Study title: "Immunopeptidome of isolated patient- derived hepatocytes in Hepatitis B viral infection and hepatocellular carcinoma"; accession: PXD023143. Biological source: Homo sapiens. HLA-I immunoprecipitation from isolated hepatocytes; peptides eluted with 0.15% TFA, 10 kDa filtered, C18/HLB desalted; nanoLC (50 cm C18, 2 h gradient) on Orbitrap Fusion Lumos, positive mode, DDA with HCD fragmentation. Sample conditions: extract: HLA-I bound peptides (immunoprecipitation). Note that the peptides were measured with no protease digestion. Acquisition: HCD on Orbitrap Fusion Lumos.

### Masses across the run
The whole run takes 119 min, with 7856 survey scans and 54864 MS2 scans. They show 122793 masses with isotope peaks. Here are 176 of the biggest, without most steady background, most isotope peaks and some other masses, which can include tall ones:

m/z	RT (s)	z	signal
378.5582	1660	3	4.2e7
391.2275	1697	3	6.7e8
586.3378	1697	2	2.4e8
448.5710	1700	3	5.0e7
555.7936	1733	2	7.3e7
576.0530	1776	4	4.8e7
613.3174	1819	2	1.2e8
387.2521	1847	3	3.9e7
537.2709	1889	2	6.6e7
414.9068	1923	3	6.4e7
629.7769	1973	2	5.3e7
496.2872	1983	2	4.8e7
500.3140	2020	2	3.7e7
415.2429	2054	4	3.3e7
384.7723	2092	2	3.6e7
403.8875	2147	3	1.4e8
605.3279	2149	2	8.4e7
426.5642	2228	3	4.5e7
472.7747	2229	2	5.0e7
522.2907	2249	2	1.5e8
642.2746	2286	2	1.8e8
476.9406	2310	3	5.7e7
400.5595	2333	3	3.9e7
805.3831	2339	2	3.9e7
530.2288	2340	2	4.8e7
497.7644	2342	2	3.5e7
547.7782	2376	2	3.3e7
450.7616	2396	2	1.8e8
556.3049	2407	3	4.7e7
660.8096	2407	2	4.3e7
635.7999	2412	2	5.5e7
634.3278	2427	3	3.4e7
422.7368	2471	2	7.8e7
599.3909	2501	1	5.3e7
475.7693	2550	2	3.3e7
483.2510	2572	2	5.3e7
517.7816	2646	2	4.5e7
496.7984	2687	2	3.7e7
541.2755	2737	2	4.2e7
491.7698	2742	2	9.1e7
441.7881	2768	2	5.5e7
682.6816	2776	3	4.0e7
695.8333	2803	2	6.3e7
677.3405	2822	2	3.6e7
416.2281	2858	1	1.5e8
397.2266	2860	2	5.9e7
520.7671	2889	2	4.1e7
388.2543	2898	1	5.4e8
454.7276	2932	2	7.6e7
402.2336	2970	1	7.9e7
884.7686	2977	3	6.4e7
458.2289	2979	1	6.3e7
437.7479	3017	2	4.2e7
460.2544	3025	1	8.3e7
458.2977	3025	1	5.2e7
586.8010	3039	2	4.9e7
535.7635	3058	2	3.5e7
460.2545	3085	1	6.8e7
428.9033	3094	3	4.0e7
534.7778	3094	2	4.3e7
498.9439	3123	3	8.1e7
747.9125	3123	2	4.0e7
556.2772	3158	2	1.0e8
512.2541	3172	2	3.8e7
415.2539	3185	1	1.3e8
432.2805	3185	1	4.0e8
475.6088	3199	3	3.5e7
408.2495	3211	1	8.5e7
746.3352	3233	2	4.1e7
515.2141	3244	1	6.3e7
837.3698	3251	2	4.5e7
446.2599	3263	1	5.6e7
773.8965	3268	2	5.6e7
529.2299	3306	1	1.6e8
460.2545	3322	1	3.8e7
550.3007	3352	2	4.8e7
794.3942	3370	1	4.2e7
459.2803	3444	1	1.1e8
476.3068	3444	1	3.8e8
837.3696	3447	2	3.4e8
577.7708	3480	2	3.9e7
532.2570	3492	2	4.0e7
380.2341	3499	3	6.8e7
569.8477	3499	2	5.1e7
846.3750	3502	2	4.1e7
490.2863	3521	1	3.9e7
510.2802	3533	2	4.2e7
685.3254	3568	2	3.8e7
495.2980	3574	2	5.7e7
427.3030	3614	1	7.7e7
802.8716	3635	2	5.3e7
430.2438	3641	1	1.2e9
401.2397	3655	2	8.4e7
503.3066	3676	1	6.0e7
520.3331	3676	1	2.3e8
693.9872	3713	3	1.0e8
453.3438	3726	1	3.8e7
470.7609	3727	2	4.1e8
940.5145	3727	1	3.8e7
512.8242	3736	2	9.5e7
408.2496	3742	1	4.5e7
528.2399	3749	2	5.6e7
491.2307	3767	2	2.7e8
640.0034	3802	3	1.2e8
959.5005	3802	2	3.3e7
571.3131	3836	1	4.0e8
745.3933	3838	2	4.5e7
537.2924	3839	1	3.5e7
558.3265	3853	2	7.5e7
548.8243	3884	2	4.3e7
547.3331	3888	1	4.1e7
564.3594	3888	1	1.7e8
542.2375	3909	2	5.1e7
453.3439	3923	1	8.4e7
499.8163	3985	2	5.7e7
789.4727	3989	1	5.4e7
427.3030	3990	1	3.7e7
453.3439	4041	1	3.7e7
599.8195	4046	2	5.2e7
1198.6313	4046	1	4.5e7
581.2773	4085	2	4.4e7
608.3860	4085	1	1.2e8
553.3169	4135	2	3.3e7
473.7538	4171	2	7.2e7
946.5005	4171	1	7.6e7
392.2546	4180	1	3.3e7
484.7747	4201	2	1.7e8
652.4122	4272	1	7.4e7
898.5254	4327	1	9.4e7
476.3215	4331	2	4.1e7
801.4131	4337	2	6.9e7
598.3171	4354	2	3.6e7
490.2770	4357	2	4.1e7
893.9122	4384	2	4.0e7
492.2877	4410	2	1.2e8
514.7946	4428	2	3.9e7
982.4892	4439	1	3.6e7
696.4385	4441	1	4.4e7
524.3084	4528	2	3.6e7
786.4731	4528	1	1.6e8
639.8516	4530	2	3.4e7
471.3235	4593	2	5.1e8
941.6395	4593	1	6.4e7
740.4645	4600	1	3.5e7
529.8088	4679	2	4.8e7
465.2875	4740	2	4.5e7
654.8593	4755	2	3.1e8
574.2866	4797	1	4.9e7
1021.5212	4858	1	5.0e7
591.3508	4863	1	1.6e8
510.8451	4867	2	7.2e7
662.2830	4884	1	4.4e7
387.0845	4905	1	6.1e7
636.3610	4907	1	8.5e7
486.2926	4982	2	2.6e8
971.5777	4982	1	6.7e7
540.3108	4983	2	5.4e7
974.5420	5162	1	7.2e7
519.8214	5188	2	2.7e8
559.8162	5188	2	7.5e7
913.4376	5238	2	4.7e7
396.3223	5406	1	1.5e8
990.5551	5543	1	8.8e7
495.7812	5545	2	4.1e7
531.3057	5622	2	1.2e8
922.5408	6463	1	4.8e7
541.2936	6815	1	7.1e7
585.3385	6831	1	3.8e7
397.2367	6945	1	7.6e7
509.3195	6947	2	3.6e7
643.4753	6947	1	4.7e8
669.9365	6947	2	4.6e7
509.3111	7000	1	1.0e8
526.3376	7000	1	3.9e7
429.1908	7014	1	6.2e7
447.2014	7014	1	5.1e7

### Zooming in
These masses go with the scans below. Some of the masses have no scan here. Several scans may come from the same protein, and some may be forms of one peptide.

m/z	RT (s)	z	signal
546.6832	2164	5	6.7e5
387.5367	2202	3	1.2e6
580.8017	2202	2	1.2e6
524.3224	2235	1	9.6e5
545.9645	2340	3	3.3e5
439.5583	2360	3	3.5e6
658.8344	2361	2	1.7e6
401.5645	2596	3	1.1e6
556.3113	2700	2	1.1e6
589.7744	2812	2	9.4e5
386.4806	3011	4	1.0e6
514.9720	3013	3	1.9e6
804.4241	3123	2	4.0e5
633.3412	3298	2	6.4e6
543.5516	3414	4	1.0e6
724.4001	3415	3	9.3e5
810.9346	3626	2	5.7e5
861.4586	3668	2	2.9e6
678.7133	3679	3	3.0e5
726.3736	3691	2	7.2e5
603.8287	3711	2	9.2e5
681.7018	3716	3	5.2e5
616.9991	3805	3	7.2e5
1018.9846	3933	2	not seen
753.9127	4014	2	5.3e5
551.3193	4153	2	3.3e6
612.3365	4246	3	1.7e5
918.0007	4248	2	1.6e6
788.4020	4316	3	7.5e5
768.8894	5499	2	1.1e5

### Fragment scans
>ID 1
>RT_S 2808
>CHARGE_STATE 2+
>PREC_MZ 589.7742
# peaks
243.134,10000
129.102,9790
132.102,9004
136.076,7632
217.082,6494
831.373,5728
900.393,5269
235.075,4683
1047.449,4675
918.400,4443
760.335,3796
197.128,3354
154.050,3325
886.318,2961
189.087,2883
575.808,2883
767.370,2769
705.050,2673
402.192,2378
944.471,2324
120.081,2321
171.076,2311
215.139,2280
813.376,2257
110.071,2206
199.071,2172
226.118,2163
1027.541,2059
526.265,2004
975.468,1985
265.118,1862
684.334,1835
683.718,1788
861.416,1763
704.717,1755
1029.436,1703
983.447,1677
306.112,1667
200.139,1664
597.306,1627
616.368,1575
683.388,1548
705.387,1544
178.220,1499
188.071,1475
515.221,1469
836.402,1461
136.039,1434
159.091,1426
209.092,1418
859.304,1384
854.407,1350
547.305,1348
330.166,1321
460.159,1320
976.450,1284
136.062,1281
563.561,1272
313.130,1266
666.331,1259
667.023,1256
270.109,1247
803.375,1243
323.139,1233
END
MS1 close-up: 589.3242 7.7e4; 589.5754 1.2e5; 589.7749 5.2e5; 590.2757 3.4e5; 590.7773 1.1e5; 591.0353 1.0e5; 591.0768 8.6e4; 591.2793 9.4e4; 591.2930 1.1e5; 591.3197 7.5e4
Fragment ions:
- y2-H2O, 243.13
- y1, 132.10
- Imm-Y, 136.08
- b7, 831.37
- b8-H2O, 900.39
- b2, 235.08
- b9, 1047.45
- b8, 918.40
- b6, 760.34
- b7-CH4SO, 767.37
- y8, 944.47
- b2-CH4SO, 171.08
- int(AKYY), 526.27
- b9-H2O, 1029.44
- b9-CH4SO, 983.45
- b3, 306.11
- b9-H2O++, 515.22
- b8-CH4SO, 854.41
- y3-H2O, 330.17
- a7, 803.38
Candidate peptides:
1. SM[Oxidation]AKYYASEI | 0.99
From: Short/branched chain specific acyl-CoA dehydrogenase, mitochondrial (ACADSB, P45954)

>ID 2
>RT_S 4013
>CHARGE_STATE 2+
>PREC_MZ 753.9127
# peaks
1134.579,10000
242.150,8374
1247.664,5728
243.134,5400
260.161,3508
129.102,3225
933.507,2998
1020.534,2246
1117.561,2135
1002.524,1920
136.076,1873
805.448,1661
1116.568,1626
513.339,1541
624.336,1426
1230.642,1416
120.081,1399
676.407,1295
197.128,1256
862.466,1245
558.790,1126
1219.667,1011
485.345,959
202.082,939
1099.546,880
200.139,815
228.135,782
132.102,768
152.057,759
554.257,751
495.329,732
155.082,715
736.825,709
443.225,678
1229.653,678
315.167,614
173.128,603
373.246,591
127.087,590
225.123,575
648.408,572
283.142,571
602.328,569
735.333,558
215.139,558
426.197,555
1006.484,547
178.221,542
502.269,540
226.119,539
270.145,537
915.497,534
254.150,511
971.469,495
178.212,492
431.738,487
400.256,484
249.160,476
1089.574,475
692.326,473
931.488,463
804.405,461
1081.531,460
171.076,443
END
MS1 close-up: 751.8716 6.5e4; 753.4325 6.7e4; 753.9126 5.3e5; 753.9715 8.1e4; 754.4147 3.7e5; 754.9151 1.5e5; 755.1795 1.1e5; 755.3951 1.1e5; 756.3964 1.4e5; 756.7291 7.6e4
Fragment ions:
- b11, 1134.58
- y2-H2O, 242.15
- b12, 1247.66
- y2-NH3, 243.13
- y2, 260.16
- b9, 933.51
- b10, 1020.53
- b11-NH3, 1117.56
- b10-H2O, 1002.52
- Imm-Y, 136.08
- b7, 805.45
- b11-H2O, 1116.57
- b5, 513.34
- b12++, 624.34
- b12-NH3, 1230.64
- b6, 676.41
- int(TI-H2O), 197.13
- b8, 862.47
- b11-H2O++, 558.79
- a12, 1219.67
- a5, 485.35
- int(SN), 202.08
- int(NI-CO), 200.14
- int(NI), 228.14
- y1, 132.10
- b5-H2O, 495.33
- int(SNIQ), 443.23
- b12-H2O, 1229.65
- int(SNI), 315.17
- y3, 373.25
- a6, 648.41
- int(TI), 215.14
- b9-H2O, 915.50
- b8++, 431.74
- b4, 400.26
Candidate peptides:
1. KIGTIYEGASNIQL | 0.99
From: Short/branched chain specific acyl-CoA dehydrogenase, mitochondrial (ACADSB, P45954)

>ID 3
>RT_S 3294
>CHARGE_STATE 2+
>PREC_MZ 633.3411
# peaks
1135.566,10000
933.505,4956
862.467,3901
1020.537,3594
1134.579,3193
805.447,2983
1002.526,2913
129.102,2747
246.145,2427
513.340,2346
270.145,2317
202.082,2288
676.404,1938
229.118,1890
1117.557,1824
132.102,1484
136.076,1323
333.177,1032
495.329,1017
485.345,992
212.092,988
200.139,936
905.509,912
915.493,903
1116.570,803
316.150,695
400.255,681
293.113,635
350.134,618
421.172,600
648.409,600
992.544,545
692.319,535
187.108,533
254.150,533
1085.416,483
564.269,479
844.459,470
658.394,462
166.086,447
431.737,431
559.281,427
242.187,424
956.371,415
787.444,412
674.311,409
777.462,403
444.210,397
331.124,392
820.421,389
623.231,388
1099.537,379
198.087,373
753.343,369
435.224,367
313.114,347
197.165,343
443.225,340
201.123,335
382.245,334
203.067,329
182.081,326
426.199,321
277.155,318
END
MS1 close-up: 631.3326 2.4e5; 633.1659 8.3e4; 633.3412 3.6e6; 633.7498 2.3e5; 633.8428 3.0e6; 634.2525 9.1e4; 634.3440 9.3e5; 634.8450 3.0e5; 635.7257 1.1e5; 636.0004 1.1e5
Against scan 2, the neutral mass is about 241.14 Da lighter. Shared peaks include that scan's b6, b7, b8, b8++, b9, b10, b11 and y1.
Fragment ions:
- b9, 933.51
- b8, 862.47
- b10, 1020.54
- b11, 1134.58
- b7, 805.45
- b10-H2O, 1002.53
- y2, 246.15
- b5, 513.34
- int(SN), 202.08
- b6, 676.40
- y2-NH3, 229.12
- b11-NH3, 1117.56
- y1, 132.10
- Imm-Y, 136.08
- y3, 333.18
- b5-H2O, 495.33
- a5, 485.35
- a9, 905.51
- b9-H2O, 915.49
- b11-H2O, 1116.57
- y3-NH3, 316.15
- b4, 400.26
- int(YE), 293.11
- int(YEG), 350.13
- int(YEGA), 421.17
- a6, 648.41
- a10, 992.54
- b8-H2O, 844.46
- b6-H2O, 658.39
- b8++, 431.74
- b11-NH3++, 559.28
- b2, 242.19
- y5-NH3, 444.21
- y7, 753.34
- int(GTIY), 435.22
- y5-H2O, 443.23
- b4-H2O, 382.25
- int(IY), 277.16
Candidate peptides:
1. KIGTIYEGASNI | 0.99
From: Short/branched chain specific acyl-CoA dehydrogenase, mitochondrial (ACADSB, P45954)

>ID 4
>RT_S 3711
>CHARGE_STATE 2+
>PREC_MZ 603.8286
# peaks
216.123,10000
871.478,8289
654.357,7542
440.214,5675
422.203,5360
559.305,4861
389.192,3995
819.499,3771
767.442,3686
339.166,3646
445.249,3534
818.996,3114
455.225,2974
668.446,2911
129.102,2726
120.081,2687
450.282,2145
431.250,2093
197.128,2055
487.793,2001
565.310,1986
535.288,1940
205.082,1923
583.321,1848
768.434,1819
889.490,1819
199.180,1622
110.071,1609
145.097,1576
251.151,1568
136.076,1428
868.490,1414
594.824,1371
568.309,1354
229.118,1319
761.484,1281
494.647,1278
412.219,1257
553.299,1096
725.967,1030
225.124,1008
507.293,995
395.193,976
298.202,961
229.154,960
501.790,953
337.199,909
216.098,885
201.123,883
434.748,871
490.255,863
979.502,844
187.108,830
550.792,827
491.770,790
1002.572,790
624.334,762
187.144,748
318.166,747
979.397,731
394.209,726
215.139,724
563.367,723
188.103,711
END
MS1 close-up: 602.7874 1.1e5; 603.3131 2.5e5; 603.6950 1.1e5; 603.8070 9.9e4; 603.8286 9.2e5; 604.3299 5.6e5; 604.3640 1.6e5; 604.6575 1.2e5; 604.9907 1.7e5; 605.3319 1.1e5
Fragment ions:
- b8-H2O, 871.48
- y6, 654.36
- b4, 440.21
- b4-H2O, 422.20
- b10++, 559.31
- y7, 767.44
- b3, 339.17
- b8++, 445.25
- y4, 455.23
- int(IAKH), 450.28
- a2, 197.13
- y5-H2O, 565.31
- b5-H2O, 535.29
- y2, 205.08
- y5, 583.32
- b8, 889.49
- Imm-H, 110.07
- int(HI), 251.15
- y8, 868.49
- precursor-H2O++, 594.82
- int(ID), 229.12
- a4, 412.22
- b5, 553.30
- b2, 225.12
- b9++, 501.79
- int(AKH), 337.20
- int(NT), 216.10
- int(ID-CO), 201.12
- y8++, 434.75
- b10-NH3++, 550.79
- y9++, 491.77
- b9, 1002.57
- b6, 624.33
- int(TI-CO), 187.14
- y3, 318.17
- int(TI), 215.14
- int(NT-CO), 188.10
Candidate peptides:
1. [Gln->pyro-Glu]-QLNTIAKHIDA | 0.99
From: Short/branched chain specific acyl-CoA dehydrogenase, mitochondrial (ACADSB, P45954)

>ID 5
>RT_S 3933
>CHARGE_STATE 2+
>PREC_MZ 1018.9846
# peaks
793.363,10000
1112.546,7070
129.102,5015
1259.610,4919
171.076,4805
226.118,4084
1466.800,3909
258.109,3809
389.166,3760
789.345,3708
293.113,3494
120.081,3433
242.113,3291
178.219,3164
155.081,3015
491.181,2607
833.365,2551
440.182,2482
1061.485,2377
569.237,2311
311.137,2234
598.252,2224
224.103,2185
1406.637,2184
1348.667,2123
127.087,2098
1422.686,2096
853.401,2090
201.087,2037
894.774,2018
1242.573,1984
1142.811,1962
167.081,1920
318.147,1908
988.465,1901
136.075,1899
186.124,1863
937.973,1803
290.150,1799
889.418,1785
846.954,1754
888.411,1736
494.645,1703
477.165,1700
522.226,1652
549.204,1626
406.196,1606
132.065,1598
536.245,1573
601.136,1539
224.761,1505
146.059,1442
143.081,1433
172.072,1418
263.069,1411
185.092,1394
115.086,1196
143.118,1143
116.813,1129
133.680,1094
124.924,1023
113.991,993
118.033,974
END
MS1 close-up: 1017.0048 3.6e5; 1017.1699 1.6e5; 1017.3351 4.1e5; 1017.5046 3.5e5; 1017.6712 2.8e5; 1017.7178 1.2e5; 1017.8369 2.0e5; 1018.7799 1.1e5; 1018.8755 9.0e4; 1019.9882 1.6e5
Fragment ions: no ion series assigned
Candidate peptides: no reliable match

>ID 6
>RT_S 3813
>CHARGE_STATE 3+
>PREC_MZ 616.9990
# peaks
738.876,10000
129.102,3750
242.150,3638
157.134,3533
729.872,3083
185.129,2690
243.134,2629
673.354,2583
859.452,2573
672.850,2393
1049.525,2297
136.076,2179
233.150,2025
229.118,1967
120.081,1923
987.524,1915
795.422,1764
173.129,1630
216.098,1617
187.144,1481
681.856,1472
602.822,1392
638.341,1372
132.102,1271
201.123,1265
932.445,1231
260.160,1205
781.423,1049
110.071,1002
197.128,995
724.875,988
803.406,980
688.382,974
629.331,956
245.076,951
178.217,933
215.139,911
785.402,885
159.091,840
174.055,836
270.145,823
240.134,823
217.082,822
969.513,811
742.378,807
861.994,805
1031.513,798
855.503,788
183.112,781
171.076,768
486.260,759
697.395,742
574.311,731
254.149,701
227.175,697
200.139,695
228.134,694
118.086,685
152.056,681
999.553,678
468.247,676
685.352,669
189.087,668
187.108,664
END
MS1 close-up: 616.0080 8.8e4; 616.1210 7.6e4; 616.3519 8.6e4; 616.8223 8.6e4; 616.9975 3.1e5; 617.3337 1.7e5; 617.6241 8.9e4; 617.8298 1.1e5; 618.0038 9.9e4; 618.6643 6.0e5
Relative to scan 2, the neutral mass is about 342.16 Da heavier. The peaks in common include scan 2's y1 and y2. Shifted by that mass, divided by the ion's charge: that scan's b5 to 855.50 (b8 here), b8++ to 602.82 (b11++ here), b12++ to 795.42 (b15++ here).
Fragment ions:
- b14++, 738.88
- y2-H2O, 242.15
- b14-H2O++, 729.87
- y2-NH3, 243.13
- b13-NH3++, 673.35
- b16++, 859.45
- b13-H2O++, 672.85
- Imm-Y, 136.08
- b15++, 795.42
- int(GAS), 216.10
- b13++, 681.86
- b11++, 602.82
- b12++, 638.34
- y1, 132.10
- y2, 260.16
- b12-H2O++, 629.33
- b8, 855.50
- y5, 574.31
- y7-NH3, 685.35
Candidate peptides:
1. RDAKIGTIYEGASNIQL | 0.90
From: Short/branched chain specific acyl-CoA dehydrogenase, mitochondrial (ACADSB, P45954)

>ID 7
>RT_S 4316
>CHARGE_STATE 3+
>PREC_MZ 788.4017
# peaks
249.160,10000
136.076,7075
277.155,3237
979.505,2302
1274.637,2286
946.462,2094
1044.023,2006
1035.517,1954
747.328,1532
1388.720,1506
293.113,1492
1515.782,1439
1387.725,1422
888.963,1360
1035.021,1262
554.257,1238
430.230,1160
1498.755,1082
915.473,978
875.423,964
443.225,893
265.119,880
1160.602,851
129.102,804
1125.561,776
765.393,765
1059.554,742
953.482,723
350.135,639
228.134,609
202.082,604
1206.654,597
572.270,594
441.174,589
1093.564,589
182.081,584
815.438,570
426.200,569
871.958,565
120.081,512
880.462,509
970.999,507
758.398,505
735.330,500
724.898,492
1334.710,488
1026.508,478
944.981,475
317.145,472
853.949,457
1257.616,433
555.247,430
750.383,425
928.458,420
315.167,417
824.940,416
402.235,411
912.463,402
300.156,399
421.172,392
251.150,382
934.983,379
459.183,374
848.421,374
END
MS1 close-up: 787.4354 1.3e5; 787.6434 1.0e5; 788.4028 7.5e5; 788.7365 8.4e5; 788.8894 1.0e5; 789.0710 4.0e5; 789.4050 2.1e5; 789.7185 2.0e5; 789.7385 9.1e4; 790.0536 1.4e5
Fragment ions:
- a2, 249.16
- Imm-Y, 136.08
- b2, 277.16
- y18++, 979.51
- y11, 1274.64
- y8, 946.46
- y19++, 1044.02
- y19-NH3++, 1035.52
- y6, 747.33
- y12 isotope, 1388.72
- y2-H2O, 293.11
- y13, 1515.78
- y12, 1387.73
- y19-H2O++, 1035.02
- y13-NH3, 1498.76
- y16++, 915.47
- y7, 875.42
- int(SNIQ), 443.23
- y10, 1160.60
- y20++, 1125.56
- y9, 1059.55
- int(YEG), 350.14
- int(NI), 228.13
- int(SN), 202.08
- y1, 182.08
- y15++, 871.96
- y18-NH3++, 971.00
- y13++, 758.40
- b7, 735.33
- y11-NH3, 1257.62
- y8-H2O, 928.46
- int(SNI), 315.17
- int(IDA), 300.16
- int(YEGA), 421.17
- int(HI), 251.15
- b8, 848.42
Candidate peptides:
1. IYEGASNIQLNTIAKHIDAEY | 0.99
From: Short/branched chain specific acyl-CoA dehydrogenase, mitochondrial (ACADSB, P45954)

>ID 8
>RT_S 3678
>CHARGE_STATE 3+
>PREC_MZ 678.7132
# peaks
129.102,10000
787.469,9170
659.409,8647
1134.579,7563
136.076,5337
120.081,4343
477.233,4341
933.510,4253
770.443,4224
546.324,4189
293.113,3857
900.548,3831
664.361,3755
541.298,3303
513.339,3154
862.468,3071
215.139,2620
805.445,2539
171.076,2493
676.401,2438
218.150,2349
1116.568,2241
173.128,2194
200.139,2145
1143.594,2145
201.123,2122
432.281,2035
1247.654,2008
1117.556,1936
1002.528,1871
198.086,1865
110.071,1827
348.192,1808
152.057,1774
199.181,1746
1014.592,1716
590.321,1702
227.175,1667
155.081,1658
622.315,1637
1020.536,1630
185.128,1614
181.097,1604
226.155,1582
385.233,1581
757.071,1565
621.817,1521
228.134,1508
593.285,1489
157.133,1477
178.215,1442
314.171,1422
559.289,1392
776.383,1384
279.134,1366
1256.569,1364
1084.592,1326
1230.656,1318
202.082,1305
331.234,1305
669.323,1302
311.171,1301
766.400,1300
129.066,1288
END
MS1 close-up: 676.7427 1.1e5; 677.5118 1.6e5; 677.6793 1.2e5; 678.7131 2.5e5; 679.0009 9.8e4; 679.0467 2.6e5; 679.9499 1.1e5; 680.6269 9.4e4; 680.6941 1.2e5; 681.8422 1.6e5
Compared with scan 2, the neutral mass is about 527.31 Da heavier. Recurring here: scan 2's b5, b6, b7, b8, b9, b10, b11 and b12. Moved by the same mass: that scan's y1 to 659.41 (y6 here), y2 to 787.47 (y7 here), y3 to 900.55 (y8 here).
Fragment ions:
- y1-H2O, 129.10
- y7, 787.47
- y6, 659.41
- b11, 1134.58
- Imm-Y, 136.08
- b9, 933.51
- y7-NH3, 770.44
- y5, 546.32
- int(YE), 293.11
- y8, 900.55
- b5, 513.34
- b8, 862.47
- int(TI), 215.14
- b7, 805.45
- b6, 676.40
- y2, 218.15
- b11-H2O, 1116.57
- y2-H2O, 200.14
- y2-NH3, 201.12
- y4, 432.28
- b12, 1247.65
- b11-NH3, 1117.56
- b10-H2O, 1002.53
- y9, 1014.59
- b10, 1020.54
- int(IA), 185.13
- y7-H2O++, 385.23
- int(NI), 228.13
- int(IA-CO), 157.13
- y10-NH3, 1084.59
- int(SN), 202.08
- y3, 331.23
- int(GA), 129.07
Candidate peptides:
1. KIGTIYEGASNIQLNTIAK | 0.99
From: Short/branched chain specific acyl-CoA dehydrogenase, mitochondrial (ACADSB, P45954)

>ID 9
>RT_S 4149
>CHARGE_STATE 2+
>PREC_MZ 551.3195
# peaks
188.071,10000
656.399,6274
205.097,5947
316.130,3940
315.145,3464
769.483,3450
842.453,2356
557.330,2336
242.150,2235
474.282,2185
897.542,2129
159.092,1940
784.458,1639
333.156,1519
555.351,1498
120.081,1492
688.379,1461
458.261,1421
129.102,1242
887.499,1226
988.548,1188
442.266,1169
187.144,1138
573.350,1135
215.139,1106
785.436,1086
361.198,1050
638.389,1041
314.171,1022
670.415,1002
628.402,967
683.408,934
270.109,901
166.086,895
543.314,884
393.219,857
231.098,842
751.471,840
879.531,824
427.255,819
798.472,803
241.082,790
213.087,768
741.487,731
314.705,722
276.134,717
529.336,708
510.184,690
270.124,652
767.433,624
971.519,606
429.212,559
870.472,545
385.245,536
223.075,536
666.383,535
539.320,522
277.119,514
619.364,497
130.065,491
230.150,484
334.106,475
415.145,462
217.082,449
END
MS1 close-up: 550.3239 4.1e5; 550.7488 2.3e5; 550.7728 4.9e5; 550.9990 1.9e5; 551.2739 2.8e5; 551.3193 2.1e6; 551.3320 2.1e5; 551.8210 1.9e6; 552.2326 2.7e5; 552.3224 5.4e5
Fragment ions:
- b6, 656.40
- y1, 205.10
- y2-NH3, 316.13
- y2-H2O, 315.15
- b7, 769.48
- b5, 557.33
- int(LQ), 242.15
- b8, 897.54
- Imm-W, 159.09
- y2, 333.16
- b4, 458.26
- y7, 887.50
- y8, 988.55
- int(KDVV), 442.27
- a2, 187.14
- b2, 215.14
- b6-H2O, 638.39
- int(DVV), 314.17
- a6, 628.40
- b7-H2O, 751.47
- b8-H2O, 879.53
- int(DVVL), 427.26
- a7, 741.49
- a5, 529.34
- y8-NH3, 971.52
- y3-NH3, 429.21
- y7-NH3, 870.47
- b7++, 385.25
- b5-H2O, 539.32
- int(TK), 230.15
Candidate peptides:
1. ITKDVVLQW | 0.99
From: TRAF2 and NCK-interacting protein kinase (TNIK, Q9UKE5) (or a close relative)
Another precursor seems to contribute: EEGPDVLRW [z=2] - y2 361.20, y3 474.28, y4 573.35, y5 688.38, y6 785.44, y7 842.45

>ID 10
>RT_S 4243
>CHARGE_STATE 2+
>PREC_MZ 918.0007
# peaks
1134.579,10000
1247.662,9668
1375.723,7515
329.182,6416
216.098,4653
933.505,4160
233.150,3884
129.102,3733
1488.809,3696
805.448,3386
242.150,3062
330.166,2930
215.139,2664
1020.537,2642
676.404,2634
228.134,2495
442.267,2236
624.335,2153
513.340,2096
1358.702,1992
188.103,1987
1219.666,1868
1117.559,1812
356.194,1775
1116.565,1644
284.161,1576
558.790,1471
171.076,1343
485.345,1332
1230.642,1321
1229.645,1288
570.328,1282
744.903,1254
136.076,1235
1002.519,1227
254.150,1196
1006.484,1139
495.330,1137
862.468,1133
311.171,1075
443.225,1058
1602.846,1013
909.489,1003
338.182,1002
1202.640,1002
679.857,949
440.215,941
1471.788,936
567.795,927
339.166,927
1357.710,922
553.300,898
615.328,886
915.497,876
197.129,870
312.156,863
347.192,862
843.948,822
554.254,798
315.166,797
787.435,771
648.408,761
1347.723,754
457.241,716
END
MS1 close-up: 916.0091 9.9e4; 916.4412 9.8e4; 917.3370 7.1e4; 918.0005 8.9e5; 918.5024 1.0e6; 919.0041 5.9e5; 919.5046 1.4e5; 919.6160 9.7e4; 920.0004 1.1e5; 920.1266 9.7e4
Relative to scan 8, the neutral mass is about 199.13 Da lighter. Shared peaks include scan 8's b5, b6, b7, b8, b9, b10, b11 and b12. Shifted by that mass: that scan's y4 to 233.15 (y2 here), y5 to 347.19 (y3 here).
Fragment ions:
- b11, 1134.58
- b12, 1247.66
- b13, 1375.72
- y3-H2O, 329.18
- int(NT), 216.10
- b9, 933.51
- y2, 233.15
- b14, 1488.81
- b7, 805.45
- int(IQ), 242.15
- y3-NH3, 330.17
- y2-H2O, 215.14
- b10, 1020.54
- b6, 676.40
- int(NI), 228.13
- y4-H2O, 442.27
- b12++, 624.34
- b5, 513.34
- b13-NH3, 1358.70
- int(NT-CO), 188.10
- a12, 1219.67
- b11-NH3, 1117.56
- int(NIQ), 356.19
- b11-H2O, 1116.57
- b11-H2O++, 558.79
- a5, 485.35
- b12-NH3, 1230.64
- b12-H2O, 1229.65
- y5-H2O, 570.33
- b14++, 744.90
- Imm-Y, 136.08
- b10-H2O, 1002.52
- b5-H2O, 495.33
- b8, 862.47
- int(SNIQ), 443.23
- b15, 1602.85
- precursor-NH3++, 909.49
- b13-NH3++, 679.86
- b14-NH3, 1471.79
- b11++, 567.80
- b13-H2O, 1357.71
- b12-H2O++, 615.33
- b9-H2O, 915.50
- y3, 347.19
- int(SNI), 315.17
- b7-H2O, 787.44
- a6, 648.41
- a13, 1347.72
- int(QLNT), 457.24
Candidate peptides:
1. KIGTIYEGASNIQLNTI | 0.99
From: Short/branched chain specific acyl-CoA dehydrogenase, mitochondrial (ACADSB, P45954)

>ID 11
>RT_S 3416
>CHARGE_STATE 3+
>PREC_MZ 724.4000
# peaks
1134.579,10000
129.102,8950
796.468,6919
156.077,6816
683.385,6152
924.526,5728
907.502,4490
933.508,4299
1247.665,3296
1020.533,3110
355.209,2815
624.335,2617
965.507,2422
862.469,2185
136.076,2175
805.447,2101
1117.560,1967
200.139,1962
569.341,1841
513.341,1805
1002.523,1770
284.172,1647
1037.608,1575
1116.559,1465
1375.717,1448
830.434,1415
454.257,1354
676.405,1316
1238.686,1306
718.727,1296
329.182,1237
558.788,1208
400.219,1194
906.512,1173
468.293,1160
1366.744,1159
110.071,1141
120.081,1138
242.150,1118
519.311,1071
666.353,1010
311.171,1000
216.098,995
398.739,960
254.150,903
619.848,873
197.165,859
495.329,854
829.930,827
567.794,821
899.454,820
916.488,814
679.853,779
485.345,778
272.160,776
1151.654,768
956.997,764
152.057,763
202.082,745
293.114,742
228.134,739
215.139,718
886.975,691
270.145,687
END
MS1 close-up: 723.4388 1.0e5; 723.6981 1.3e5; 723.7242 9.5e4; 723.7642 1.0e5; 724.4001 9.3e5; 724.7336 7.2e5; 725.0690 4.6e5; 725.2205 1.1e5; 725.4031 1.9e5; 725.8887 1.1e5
Against scan 8, this peptide measures about 137.06 Da heavier. Recurring here: scan 8's b5, b6, b7, b8, b9, b10, b11 and b12. Shifted by that mass: that scan's y2 to 355.21 (y3 here), y3 to 468.29 (y4 here), y4 to 569.34 (y5 here), y5 to 683.39 (y6 here), y6 to 796.47 (y7 here).
Fragment ions:
- b11, 1134.58
- y7, 796.47
- y1, 156.08
- y6, 683.39
- y8, 924.53
- y8-NH3, 907.50
- b9, 933.51
- b12, 1247.67
- b10, 1020.53
- y3, 355.21
- b12++, 624.34
- y18++, 965.51
- b8, 862.47
- Imm-Y, 136.08
- b7, 805.45
- b11-NH3, 1117.56
- int(AK), 200.14
- y5, 569.34
- b5, 513.34
- b10-H2O, 1002.52
- y2, 284.17
- y9, 1037.61
- b13, 1375.72
- y15++ isotope, 830.43
- y8-NH3++, 454.26
- b6, 676.41
- y11, 1238.69
- precursor-NH3+++, 718.73
- int(LNT), 329.18
- b11-H2O++, 558.79
- int(NTIA), 400.22
- y8-H2O, 906.51
- y4, 468.29
- y13, 1366.74
- Imm-H, 110.07
- int(IQ), 242.15
- y9++, 519.31
- y6-NH3, 666.35
- int(LNT-H2O), 311.17
- int(NT), 216.10
- y7++, 398.74
- int(IGT-H2O), 254.15
- y11++, 619.85
- b5-H2O, 495.33
- y15++, 829.93
- b11++, 567.79
- b13-NH3++, 679.85
- a5, 485.35
- int(IGT), 272.16
- y10, 1151.65
- y18-NH3++, 957.00
- int(SN), 202.08
- int(YE), 293.11
- int(NI), 228.13
- int(TI), 215.14
Candidate peptides:
1. KIGTIYEGASNIQLNTIAKH | 0.99
From: Short/branched chain specific acyl-CoA dehydrogenase, mitochondrial (ACADSB, P45954)

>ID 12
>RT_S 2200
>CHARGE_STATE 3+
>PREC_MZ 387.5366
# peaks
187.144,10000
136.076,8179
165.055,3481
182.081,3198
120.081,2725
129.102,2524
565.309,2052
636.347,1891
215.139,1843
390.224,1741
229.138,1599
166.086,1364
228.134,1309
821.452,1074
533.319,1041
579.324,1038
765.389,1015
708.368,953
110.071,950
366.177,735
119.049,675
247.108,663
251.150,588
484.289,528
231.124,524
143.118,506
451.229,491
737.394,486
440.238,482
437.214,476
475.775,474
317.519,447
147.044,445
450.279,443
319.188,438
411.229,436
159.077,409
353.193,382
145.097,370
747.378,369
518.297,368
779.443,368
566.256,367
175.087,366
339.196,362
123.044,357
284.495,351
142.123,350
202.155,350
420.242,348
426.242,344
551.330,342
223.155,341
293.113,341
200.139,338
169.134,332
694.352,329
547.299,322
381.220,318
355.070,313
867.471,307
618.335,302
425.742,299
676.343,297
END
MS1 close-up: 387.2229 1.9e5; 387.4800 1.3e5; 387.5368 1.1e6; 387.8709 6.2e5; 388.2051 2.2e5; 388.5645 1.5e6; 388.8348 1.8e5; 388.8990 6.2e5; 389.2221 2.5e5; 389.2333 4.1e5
Fragment ions:
- a2, 187.14
- Imm-Y, 136.08
- y1, 182.08
- b2, 215.14
- b7++, 390.22
- b5-H2O, 533.32
- Imm-H, 110.07
- int(HID), 366.18
- int(HI), 251.15
- int(HIDA), 437.21
- int(IAKH), 450.28
- b7, 779.44
- b5, 551.33
- int(HI-CO), 223.16
- y2-H2O, 293.11
- int(AK), 200.14
- b7-H2O++, 381.22
- b8++, 425.74
Candidate peptides:
1. TIAKHIDAEY | 0.99
From: Short/branched chain specific acyl-CoA dehydrogenase, mitochondrial (ACADSB, P45954)

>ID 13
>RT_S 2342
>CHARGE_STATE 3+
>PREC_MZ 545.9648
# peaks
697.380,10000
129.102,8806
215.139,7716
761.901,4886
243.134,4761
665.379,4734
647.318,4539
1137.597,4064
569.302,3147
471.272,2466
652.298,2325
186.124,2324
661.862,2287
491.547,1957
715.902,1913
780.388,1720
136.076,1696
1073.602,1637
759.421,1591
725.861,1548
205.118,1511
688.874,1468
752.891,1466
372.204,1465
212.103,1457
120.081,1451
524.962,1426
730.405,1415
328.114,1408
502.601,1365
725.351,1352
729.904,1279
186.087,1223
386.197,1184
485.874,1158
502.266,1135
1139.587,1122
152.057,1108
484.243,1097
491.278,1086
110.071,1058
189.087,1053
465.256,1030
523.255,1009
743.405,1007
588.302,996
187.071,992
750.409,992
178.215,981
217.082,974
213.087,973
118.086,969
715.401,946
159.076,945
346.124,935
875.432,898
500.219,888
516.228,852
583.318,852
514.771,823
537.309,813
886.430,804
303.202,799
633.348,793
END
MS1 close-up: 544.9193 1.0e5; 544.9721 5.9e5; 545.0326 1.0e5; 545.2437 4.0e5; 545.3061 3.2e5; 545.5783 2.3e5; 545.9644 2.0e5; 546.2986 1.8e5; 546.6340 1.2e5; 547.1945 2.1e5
Fragment ions:
- y13++, 697.38
- y1-H2O, 129.10
- a2, 215.14
- y14++, 761.90
- b2, 243.13
- y13-CH4SO++, 665.38
- y10, 1137.60
- y10++, 569.30
- y6, 652.30
- int(GK), 186.12
- y12++, 661.86
- y7, 780.39
- y10-CH4SO, 1073.60
- y14-H2O++, 752.89
- b7++, 372.20
- Imm-F, 120.08
- y14-CH4SO++ isotope, 730.41
- y14-CH4SO++, 729.90
- y13+++, 465.26
- y5, 523.26
- b7, 743.41
- y6-CH4SO, 588.30
- int(AS), 159.08
- y11++, 633.35
Candidate peptides:
1. LEAGKPFIKEASM[Oxidation]AK | 0.99
From: Short/branched chain specific acyl-CoA dehydrogenase, mitochondrial (ACADSB, P45954)

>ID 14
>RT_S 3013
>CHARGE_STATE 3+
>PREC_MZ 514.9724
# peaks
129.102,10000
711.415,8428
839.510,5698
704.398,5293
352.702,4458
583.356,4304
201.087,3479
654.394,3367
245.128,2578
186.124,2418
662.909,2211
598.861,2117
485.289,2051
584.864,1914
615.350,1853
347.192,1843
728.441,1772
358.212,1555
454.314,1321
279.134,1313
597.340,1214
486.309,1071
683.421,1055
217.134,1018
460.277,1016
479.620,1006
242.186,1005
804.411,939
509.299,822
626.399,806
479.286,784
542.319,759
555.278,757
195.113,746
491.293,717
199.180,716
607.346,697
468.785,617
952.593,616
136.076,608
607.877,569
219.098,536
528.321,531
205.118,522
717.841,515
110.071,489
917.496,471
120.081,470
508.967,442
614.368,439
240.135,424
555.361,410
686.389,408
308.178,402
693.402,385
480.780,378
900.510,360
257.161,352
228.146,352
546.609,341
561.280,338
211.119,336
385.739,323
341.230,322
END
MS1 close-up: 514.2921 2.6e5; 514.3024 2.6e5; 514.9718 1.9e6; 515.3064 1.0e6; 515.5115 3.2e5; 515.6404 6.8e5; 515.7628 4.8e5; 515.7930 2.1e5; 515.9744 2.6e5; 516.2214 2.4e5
Fragment ions:
- b7, 711.42
- b8, 839.51
- y6, 704.40
- y6++, 352.70
- b5, 583.36
- y2-H2O, 201.09
- b6, 654.39
- int(PF), 245.13
- int(GK), 186.12
- b12++, 662.91
- b11++, 598.86
- int(PFIKE), 615.35
- y3, 347.19
- int(PFI), 358.21
- b4, 454.31
- int(KPFI), 486.31
- a7, 683.42
- int(PF-CO), 217.13
- y4, 460.28
- int(IK), 242.19
- precursor-NH3+++, 509.30
- a6, 626.40
- b10++, 542.32
- y13+++, 491.29
- y5, 607.35
- b9++, 468.79
- y2, 219.10
- Imm-F, 120.08
- precursor-H2O+++, 508.97
- a5, 555.36
- y6-H2O, 686.39
- b7-H2O, 693.40
- y9++, 480.78
- int(AGK), 257.16
- b2, 228.15
- b2-NH3, 211.12
- b3, 341.23
Candidate peptides:
1. ARLLEAGKPFIKEA | 0.99
From: Short/branched chain specific acyl-CoA dehydrogenase, mitochondrial (ACADSB, P45954)

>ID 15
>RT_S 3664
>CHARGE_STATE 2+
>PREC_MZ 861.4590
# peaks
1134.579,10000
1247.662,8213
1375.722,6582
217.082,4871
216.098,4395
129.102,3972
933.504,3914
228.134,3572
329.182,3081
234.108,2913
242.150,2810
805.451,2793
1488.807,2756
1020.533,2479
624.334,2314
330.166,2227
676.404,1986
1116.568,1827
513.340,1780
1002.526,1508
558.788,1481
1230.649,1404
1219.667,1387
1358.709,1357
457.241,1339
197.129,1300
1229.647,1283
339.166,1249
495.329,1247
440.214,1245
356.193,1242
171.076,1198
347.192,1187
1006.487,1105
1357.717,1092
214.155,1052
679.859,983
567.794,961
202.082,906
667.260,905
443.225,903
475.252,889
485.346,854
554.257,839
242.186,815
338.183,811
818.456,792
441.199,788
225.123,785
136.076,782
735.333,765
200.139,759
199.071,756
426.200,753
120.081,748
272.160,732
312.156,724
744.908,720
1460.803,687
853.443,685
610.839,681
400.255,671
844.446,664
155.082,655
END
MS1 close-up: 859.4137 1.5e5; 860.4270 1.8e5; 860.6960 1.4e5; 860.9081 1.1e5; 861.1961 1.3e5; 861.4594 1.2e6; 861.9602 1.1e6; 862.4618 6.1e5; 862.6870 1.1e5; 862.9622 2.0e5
Relative to scan 10, the neutral mass is about 113.08 Da lighter. Recurring here: that scan's b10, b11, b11++, b12, b12++, b13, b14 and b14++. Moved by the same mass: that scan's y3 to 234.11 (y2 here).
Fragment ions:
- b11, 1134.58
- b12, 1247.66
- b13, 1375.72
- y2-NH3, 217.08
- y2-H2O, 216.10
- b9, 933.50
- int(NI), 228.13
- y3-H2O, 329.18
- y2, 234.11
- int(IQ), 242.15
- b7, 805.45
- b14, 1488.81
- b10, 1020.53
- b12++, 624.33
- y3-NH3, 330.17
- b6, 676.40
- b11-H2O, 1116.57
- b5, 513.34
- b10-H2O, 1002.53
- b11-H2O++, 558.79
- b12-H2O isotope, 1230.65
- a12, 1219.67
- b13-H2O isotope, 1358.71
- y4-H2O, 457.24
- b12-H2O, 1229.65
- b5-H2O, 495.33
- int(NIQ), 356.19
- y3, 347.19
- b13-H2O, 1357.72
- int(IQ-CO), 214.16
- b11++, 567.79
- int(SN), 202.08
- int(SNIQ), 443.23
- y4, 475.25
- a5, 485.35
- b2, 242.19
- Imm-Y, 136.08
- int(NI-CO), 200.14
- int(IGT), 272.16
- b14++, 744.91
- a14, 1460.80
- b4, 400.26
Candidate peptides:
1. KIGTIYEGASNIQLNT | 0.99
From: Short/branched chain specific acyl-CoA dehydrogenase, mitochondrial (ACADSB, P45954)

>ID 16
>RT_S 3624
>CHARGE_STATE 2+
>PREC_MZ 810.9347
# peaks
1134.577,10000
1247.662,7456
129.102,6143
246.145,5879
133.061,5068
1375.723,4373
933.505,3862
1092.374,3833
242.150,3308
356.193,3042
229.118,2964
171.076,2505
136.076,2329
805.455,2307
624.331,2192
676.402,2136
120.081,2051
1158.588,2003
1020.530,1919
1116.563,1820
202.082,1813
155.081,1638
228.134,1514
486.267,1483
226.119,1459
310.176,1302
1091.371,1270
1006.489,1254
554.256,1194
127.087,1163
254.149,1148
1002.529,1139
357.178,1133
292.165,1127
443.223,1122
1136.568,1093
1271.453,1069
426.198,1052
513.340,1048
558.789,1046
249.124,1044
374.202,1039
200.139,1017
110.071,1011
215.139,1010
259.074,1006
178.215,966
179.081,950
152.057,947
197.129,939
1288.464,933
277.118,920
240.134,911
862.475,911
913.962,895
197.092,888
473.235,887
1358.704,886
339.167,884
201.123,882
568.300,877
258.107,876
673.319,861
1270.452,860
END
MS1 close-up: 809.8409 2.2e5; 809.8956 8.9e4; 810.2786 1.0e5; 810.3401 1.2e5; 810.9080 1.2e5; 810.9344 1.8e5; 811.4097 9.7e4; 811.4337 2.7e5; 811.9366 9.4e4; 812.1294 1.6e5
Against scan 15, this peptide measures about 101.05 Da lighter. Shared peaks include that scan's b5, b6, b9, b10, b11, b12, b12++ and b13. Moved by the same mass: that scan's y2 to 133.06 (y1 here), y3 to 246.15 (y2 here), y4 to 374.20 (y3 here).
Fragment ions:
- b11, 1134.58
- b12, 1247.66
- y2, 246.15
- y1, 133.06
- b13, 1375.72
- b9, 933.51
- int(IQ), 242.15
- y3-H2O, 356.19
- y2-NH3, 229.12
- Imm-Y, 136.08
- b12++, 624.33
- b6, 676.40
- b10, 1020.53
- b11-H2O, 1116.56
- int(SN), 202.08
- y2-H2O, 228.13
- b10-H2O, 1002.53
- y3-NH3, 357.18
- int(SNIQ), 443.22
- b5, 513.34
- b11-H2O++, 558.79
- y3, 374.20
- int(TI), 215.14
- int(TI-H2O), 197.13
- b8, 862.48
- b13-NH3, 1358.70
- int(EGA), 258.11
Candidate peptides:
1. KIGTIYEGASNIQLN | 0.99
From: Short/branched chain specific acyl-CoA dehydrogenase, mitochondrial (ACADSB, P45954)

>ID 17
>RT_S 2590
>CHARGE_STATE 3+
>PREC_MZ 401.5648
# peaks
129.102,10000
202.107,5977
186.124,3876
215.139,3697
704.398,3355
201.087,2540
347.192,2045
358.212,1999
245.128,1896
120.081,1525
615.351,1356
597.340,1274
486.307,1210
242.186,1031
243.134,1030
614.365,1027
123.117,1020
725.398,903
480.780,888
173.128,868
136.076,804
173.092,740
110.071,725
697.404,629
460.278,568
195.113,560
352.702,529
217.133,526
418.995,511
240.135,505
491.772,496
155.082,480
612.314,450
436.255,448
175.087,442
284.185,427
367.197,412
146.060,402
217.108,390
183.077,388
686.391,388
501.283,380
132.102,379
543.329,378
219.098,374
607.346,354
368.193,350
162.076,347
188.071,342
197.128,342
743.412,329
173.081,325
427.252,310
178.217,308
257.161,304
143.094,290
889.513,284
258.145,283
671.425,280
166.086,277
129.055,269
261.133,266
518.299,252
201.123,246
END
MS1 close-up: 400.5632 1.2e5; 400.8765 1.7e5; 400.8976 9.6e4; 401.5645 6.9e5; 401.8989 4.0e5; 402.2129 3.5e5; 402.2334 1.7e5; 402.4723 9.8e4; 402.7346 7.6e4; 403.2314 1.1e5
Against scan 14, the neutral mass is about 340.22 Da lighter. Recurring here: scan 14's y2, y3, y4, y5, y6, y6++ and y9++. Shifted by that mass: scan 14's b5 to 243.13 (b2 here).
Fragment ions:
- a2, 215.14
- y6, 704.40
- y2-H2O, 201.09
- y3, 347.19
- int(PFI), 358.21
- Imm-F, 120.08
- int(PFIKE), 615.35
- int(KPFI), 486.31
- b2, 243.13
- b7-H2O, 725.40
- y9++, 480.78
- y4, 460.28
- y6++, 352.70
- y8-H2O++, 436.26
- y6-H2O, 686.39
- y2, 219.10
- y5, 607.35
- b7, 743.41
- int(AGK), 257.16
- y8, 889.51
- int(FIKE), 518.30
Candidate peptides:
1. LEAGKPFIKEA | 0.99
From: Short/branched chain specific acyl-CoA dehydrogenase, mitochondrial (ACADSB, P45954)

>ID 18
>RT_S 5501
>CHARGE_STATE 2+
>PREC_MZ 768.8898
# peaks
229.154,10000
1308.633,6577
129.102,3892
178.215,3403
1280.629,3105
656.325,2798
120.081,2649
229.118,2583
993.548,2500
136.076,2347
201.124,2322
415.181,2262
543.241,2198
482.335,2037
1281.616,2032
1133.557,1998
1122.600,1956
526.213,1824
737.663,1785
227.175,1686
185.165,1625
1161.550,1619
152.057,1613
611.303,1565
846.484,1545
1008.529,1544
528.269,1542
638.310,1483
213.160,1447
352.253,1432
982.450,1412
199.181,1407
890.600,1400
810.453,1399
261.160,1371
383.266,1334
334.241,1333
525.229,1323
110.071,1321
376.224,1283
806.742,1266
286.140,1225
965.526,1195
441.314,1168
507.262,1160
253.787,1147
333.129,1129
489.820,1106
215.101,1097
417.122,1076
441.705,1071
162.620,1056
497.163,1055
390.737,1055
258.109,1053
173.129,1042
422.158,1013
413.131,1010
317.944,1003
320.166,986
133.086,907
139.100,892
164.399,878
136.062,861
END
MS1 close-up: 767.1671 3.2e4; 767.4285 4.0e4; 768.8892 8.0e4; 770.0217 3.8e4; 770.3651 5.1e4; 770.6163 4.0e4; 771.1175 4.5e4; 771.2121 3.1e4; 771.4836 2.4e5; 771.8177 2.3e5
Fragment ions:
- y2, 229.15
- b12, 1308.63
- a12, 1280.63
- Imm-F, 120.08
- b2, 229.12
- y9, 993.55
- a2, 201.12
- b4, 415.18
- a11, 1133.56
- y10, 1122.60
- b5-H2O, 526.21
- b11, 1161.55
- y8, 846.48
- y3, 376.22
- b3, 286.14
Candidate peptides:
1. DLGEEFSGRGIFPL | 0.99
From: Cytochrome P450 2C9 (CYP2C9, P11712)

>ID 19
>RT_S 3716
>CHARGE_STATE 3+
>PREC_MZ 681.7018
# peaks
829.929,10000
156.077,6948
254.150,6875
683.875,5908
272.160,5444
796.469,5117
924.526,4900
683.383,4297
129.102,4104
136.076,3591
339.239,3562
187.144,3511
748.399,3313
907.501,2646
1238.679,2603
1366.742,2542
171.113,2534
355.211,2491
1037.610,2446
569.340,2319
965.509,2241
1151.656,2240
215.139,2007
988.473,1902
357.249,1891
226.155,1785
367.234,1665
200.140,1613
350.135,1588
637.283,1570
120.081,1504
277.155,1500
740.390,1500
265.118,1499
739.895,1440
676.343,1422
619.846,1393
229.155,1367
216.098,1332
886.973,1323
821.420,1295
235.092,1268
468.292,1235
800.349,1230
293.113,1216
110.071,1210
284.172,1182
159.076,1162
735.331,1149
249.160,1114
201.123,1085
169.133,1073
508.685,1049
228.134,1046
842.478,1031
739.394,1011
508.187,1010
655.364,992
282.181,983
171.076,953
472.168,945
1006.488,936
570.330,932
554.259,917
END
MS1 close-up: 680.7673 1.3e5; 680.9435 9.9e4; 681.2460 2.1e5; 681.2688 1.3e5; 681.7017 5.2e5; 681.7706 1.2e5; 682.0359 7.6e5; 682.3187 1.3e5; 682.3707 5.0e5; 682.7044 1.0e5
Relative to scan 11, this peptide measures about 128.09 Da lighter. Recurring here: scan 11's y8, y9, y10, y11, y11++, y13, y15++ and y18++. Shifted by that mass: that scan's b11 to 1006.49 (b10 here).
Fragment ions:
- y15++, 829.93
- y1, 156.08
- b3-H2O, 254.15
- y13++, 683.88
- b3, 272.16
- y7, 796.47
- y8, 924.53
- y6, 683.38
- Imm-Y, 136.08
- int(TI-CO), 187.14
- y14++, 748.40
- y8-NH3, 907.50
- y11, 1238.68
- y13, 1366.74
- b2, 171.11
- y3, 355.21
- y9, 1037.61
- y5, 569.34
- y18++, 965.51
- y10, 1151.66
- int(TI), 215.14
- b10-H2O, 988.47
- b4-H2O, 367.23
- int(AK), 200.14
- int(YEG), 350.14
- int(IY), 277.16
- y14-H2O++ 2nd isotope, 740.39
- int(YE-CO), 265.12
- y14-H2O++ isotope, 739.90
- y11++, 619.85
- int(NT), 216.10
- y15-NH3++, 821.42
- y4, 468.29
- int(YE), 293.11
- Imm-H, 110.07
- y2, 284.17
- int(GT), 159.08
- int(IY-CO), 249.16
- int(NI), 228.13
- y14-H2O++, 739.39
- y12++, 655.36
- b10, 1006.49
Candidate peptides:
1. IGTIYEGASNIQLNTIAKH | 0.99
From: Short/branched chain specific acyl-CoA dehydrogenase, mitochondrial (ACADSB, P45954)

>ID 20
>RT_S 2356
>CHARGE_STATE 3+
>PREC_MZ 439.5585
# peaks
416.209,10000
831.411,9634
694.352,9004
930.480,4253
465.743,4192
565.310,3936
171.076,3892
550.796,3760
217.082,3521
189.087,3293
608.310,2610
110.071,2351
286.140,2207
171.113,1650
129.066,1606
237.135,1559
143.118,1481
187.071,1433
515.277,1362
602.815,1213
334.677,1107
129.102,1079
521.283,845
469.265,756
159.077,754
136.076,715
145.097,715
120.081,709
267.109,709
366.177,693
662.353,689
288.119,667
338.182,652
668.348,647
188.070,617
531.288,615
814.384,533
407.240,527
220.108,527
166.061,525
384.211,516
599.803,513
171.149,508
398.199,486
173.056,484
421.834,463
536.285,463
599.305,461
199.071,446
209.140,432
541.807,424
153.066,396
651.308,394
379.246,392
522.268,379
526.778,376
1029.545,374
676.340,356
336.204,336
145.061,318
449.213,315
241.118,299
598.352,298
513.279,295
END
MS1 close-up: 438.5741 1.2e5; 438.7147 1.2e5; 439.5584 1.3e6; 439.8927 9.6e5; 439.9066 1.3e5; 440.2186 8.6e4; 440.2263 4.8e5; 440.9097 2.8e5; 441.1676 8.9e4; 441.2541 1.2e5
Fragment ions:
- y6++, 416.21
- y6, 831.41
- y5, 694.35
- y7, 930.48
- y7++, 465.74
- y4, 565.31
- y9++, 550.80
- b2, 217.08
- a2, 189.09
- y10++, 608.31
- Imm-H, 110.07
- int(DAV), 286.14
- int(AV), 171.11
- int(VH), 237.14
- int(AV-CO), 143.12
- int(DA), 187.07
- y8++, 515.28
- int(DA-CO), 159.08
- Imm-Y, 136.08
- int(HE), 267.11
- int(VHE), 366.18
- b3, 288.12
- y2, 338.18
- y6-NH3, 814.38
- int(AVVH), 407.24
- y10-H2O++ isotope, 599.80
- y10-H2O++, 599.31
- b2-H2O, 199.07
- int(VH-CO), 209.14
- y8, 1029.55
- y5-H2O, 676.34
- int(VVH), 336.20
- y3-NH3, 449.21
- int(EVQR), 513.28
Candidate peptides:
1. TDAVVHEVQRY | 0.99
From: Cytochrome P450 2C9 (CYP2C9, P11712) (or a close relative)

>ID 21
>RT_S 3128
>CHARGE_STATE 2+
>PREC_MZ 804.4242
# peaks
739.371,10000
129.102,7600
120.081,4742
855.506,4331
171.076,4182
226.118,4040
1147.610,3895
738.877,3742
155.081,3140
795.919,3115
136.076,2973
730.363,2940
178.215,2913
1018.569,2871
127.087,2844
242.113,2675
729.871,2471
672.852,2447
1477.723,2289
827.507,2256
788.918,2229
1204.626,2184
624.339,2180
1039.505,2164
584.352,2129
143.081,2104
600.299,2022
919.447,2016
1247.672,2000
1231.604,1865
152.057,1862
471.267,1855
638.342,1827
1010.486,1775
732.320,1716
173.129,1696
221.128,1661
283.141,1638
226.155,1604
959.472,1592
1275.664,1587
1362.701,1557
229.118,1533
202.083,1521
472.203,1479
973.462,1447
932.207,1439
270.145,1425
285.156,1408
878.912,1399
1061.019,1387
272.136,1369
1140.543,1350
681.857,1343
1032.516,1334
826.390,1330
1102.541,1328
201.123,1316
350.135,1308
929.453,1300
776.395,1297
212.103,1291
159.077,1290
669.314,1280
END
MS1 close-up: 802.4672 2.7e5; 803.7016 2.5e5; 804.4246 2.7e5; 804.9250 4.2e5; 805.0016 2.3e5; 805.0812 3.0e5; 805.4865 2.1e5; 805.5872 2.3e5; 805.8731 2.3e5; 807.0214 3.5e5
Against scan 6, the neutral mass is about 241.14 Da lighter. Shared peaks include that scan's b8, b12++, b13++ and b14++.
Fragment ions:
- b8, 855.51
- b10, 1147.61
- b14++, 738.88
- precursor-NH3++, 795.92
- Imm-Y, 136.08
- b14-NH3++, 730.36
- b9, 1018.57
- b14-H2O++, 729.87
- b13-H2O++, 672.85
- a8, 827.51
- b11, 1204.63
- b5, 584.35
- y12-H2O, 1247.67
- b4, 471.27
- b12++, 638.34
- b12, 1275.66
- b13, 1362.70
- y2-NH3, 229.12
- b2, 272.14
- b13++, 681.86
- int(YEG), 350.14
Candidate peptides:
1. RDAKIGTIYEGASNI | 0.99
From: Short/branched chain specific acyl-CoA dehydrogenase, mitochondrial (ACADSB, P45954)

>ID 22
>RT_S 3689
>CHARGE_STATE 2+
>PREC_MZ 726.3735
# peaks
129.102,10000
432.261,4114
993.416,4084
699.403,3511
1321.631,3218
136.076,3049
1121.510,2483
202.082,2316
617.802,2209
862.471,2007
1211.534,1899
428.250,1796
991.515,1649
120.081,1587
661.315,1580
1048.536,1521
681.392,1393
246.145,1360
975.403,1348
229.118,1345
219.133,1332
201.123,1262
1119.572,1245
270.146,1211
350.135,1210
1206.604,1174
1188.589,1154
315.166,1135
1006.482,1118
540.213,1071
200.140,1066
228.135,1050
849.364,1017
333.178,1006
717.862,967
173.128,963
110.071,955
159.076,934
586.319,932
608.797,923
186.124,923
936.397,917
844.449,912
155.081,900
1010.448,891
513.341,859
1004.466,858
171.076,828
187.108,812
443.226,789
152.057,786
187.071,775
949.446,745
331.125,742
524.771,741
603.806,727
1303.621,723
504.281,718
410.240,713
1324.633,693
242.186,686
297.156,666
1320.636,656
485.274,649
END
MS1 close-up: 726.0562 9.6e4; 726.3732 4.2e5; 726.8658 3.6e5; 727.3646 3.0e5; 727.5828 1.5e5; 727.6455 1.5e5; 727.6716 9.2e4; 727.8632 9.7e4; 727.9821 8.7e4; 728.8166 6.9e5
Against scan 21, this peptide measures about 156.10 Da lighter. Shifted by that mass: scan 21's b4 to 315.17 (b3 here), b5 to 428.25 (b4 here), b8 to 699.40 (b7 here), b9 to 862.47 (b8 here), b10 to 991.52 (b9 here).
Fragment ions:
- b7, 699.40
- Imm-Y, 136.08
- b8, 862.47
- b4, 428.25
- b9, 991.52
- b10, 1048.54
- b7-H2O, 681.39
- y2, 246.15
- y2-NH3, 229.12
- b11, 1119.57
- int(YEG), 350.14
- b12, 1206.60
- b12-H2O, 1188.59
- b3, 315.17
- y10-H2O, 1006.48
- y2-H2O, 228.14
- y3, 333.18
- precursor-NH3++, 717.86
- a2, 159.08
- b6, 586.32
- b8-H2O, 844.45
- y5-H2O, 443.23
- b2, 187.07
- b10++, 524.77
- b12++, 603.81
- b13-NH3, 1303.62
- b4-H2O, 410.24
- b3-H2O, 297.16
- b13, 1320.64
- b5, 485.27
Candidate peptides:
1. DAKIGTIYEGASNI | 0.99
From: Short/branched chain specific acyl-CoA dehydrogenase, mitochondrial (ACADSB, P45954)

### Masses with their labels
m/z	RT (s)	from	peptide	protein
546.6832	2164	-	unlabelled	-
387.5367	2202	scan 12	TIAKHIDAEY	ACADSB
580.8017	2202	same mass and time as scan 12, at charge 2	TIAKHIDAEY	ACADSB
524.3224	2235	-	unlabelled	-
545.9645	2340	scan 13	LEAGKPFIKEASM[Oxidation]AK	ACADSB
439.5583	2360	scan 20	TDAVVHEVQRY	CYP2C9 (or a close relative)
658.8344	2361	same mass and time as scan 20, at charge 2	TDAVVHEVQRY	CYP2C9 (or a close relative)
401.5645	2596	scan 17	LEAGKPFIKEA	ACADSB
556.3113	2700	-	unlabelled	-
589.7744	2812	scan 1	SM[Oxidation]AKYYASEI	ACADSB
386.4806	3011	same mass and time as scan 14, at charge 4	ARLLEAGKPFIKEA	ACADSB
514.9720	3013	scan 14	ARLLEAGKPFIKEA	ACADSB
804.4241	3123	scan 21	RDAKIGTIYEGASNI	ACADSB
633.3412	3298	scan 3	KIGTIYEGASNI	ACADSB
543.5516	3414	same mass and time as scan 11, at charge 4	KIGTIYEGASNIQLNTIAKH	ACADSB
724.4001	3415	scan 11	KIGTIYEGASNIQLNTIAKH	ACADSB
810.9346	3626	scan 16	KIGTIYEGASNIQLN	ACADSB
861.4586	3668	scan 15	KIGTIYEGASNIQLNT	ACADSB
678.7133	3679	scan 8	KIGTIYEGASNIQLNTIAK	ACADSB
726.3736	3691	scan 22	DAKIGTIYEGASNI	ACADSB
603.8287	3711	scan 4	[Gln->pyro-Glu]-QLNTIAKHIDA	ACADSB
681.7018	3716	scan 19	IGTIYEGASNIQLNTIAKH	ACADSB
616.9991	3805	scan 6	RDAKIGTIYEGASNIQL	ACADSB
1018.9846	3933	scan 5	unlabelled	-
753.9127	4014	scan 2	KIGTIYEGASNIQL	ACADSB
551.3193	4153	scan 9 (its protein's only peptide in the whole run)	ITKDVVLQW	TNIK (or a close relative) (rests on one peptide)
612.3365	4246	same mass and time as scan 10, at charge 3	KIGTIYEGASNIQLNTI	ACADSB
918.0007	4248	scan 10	KIGTIYEGASNIQLNTI	ACADSB
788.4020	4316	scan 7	IYEGASNIQLNTIAKHIDAEY	ACADSB
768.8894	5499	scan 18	DLGEEFSGRGIFPL	CYP2C9

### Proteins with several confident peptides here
- Scans 1, 2, 3, 4, 6, 7, 8, 10, 11, 12, 13, 14, 15, 16, 17, 19, 21 and 22: 18 peptides of Short/branched chain specific acyl-CoA dehydrogenase, mitochondrial (ACADSB, P45954). These scans cover residues 354-377 and 405-432 of its 432 residues.
- Scans 18 and 20: 2 peptides of Cytochrome P450 2C9 (CYP2C9, P11712). These scans cover residues 89-102 and 348-358 of its 490 residues. 1 of the peptides could also come from a close relative.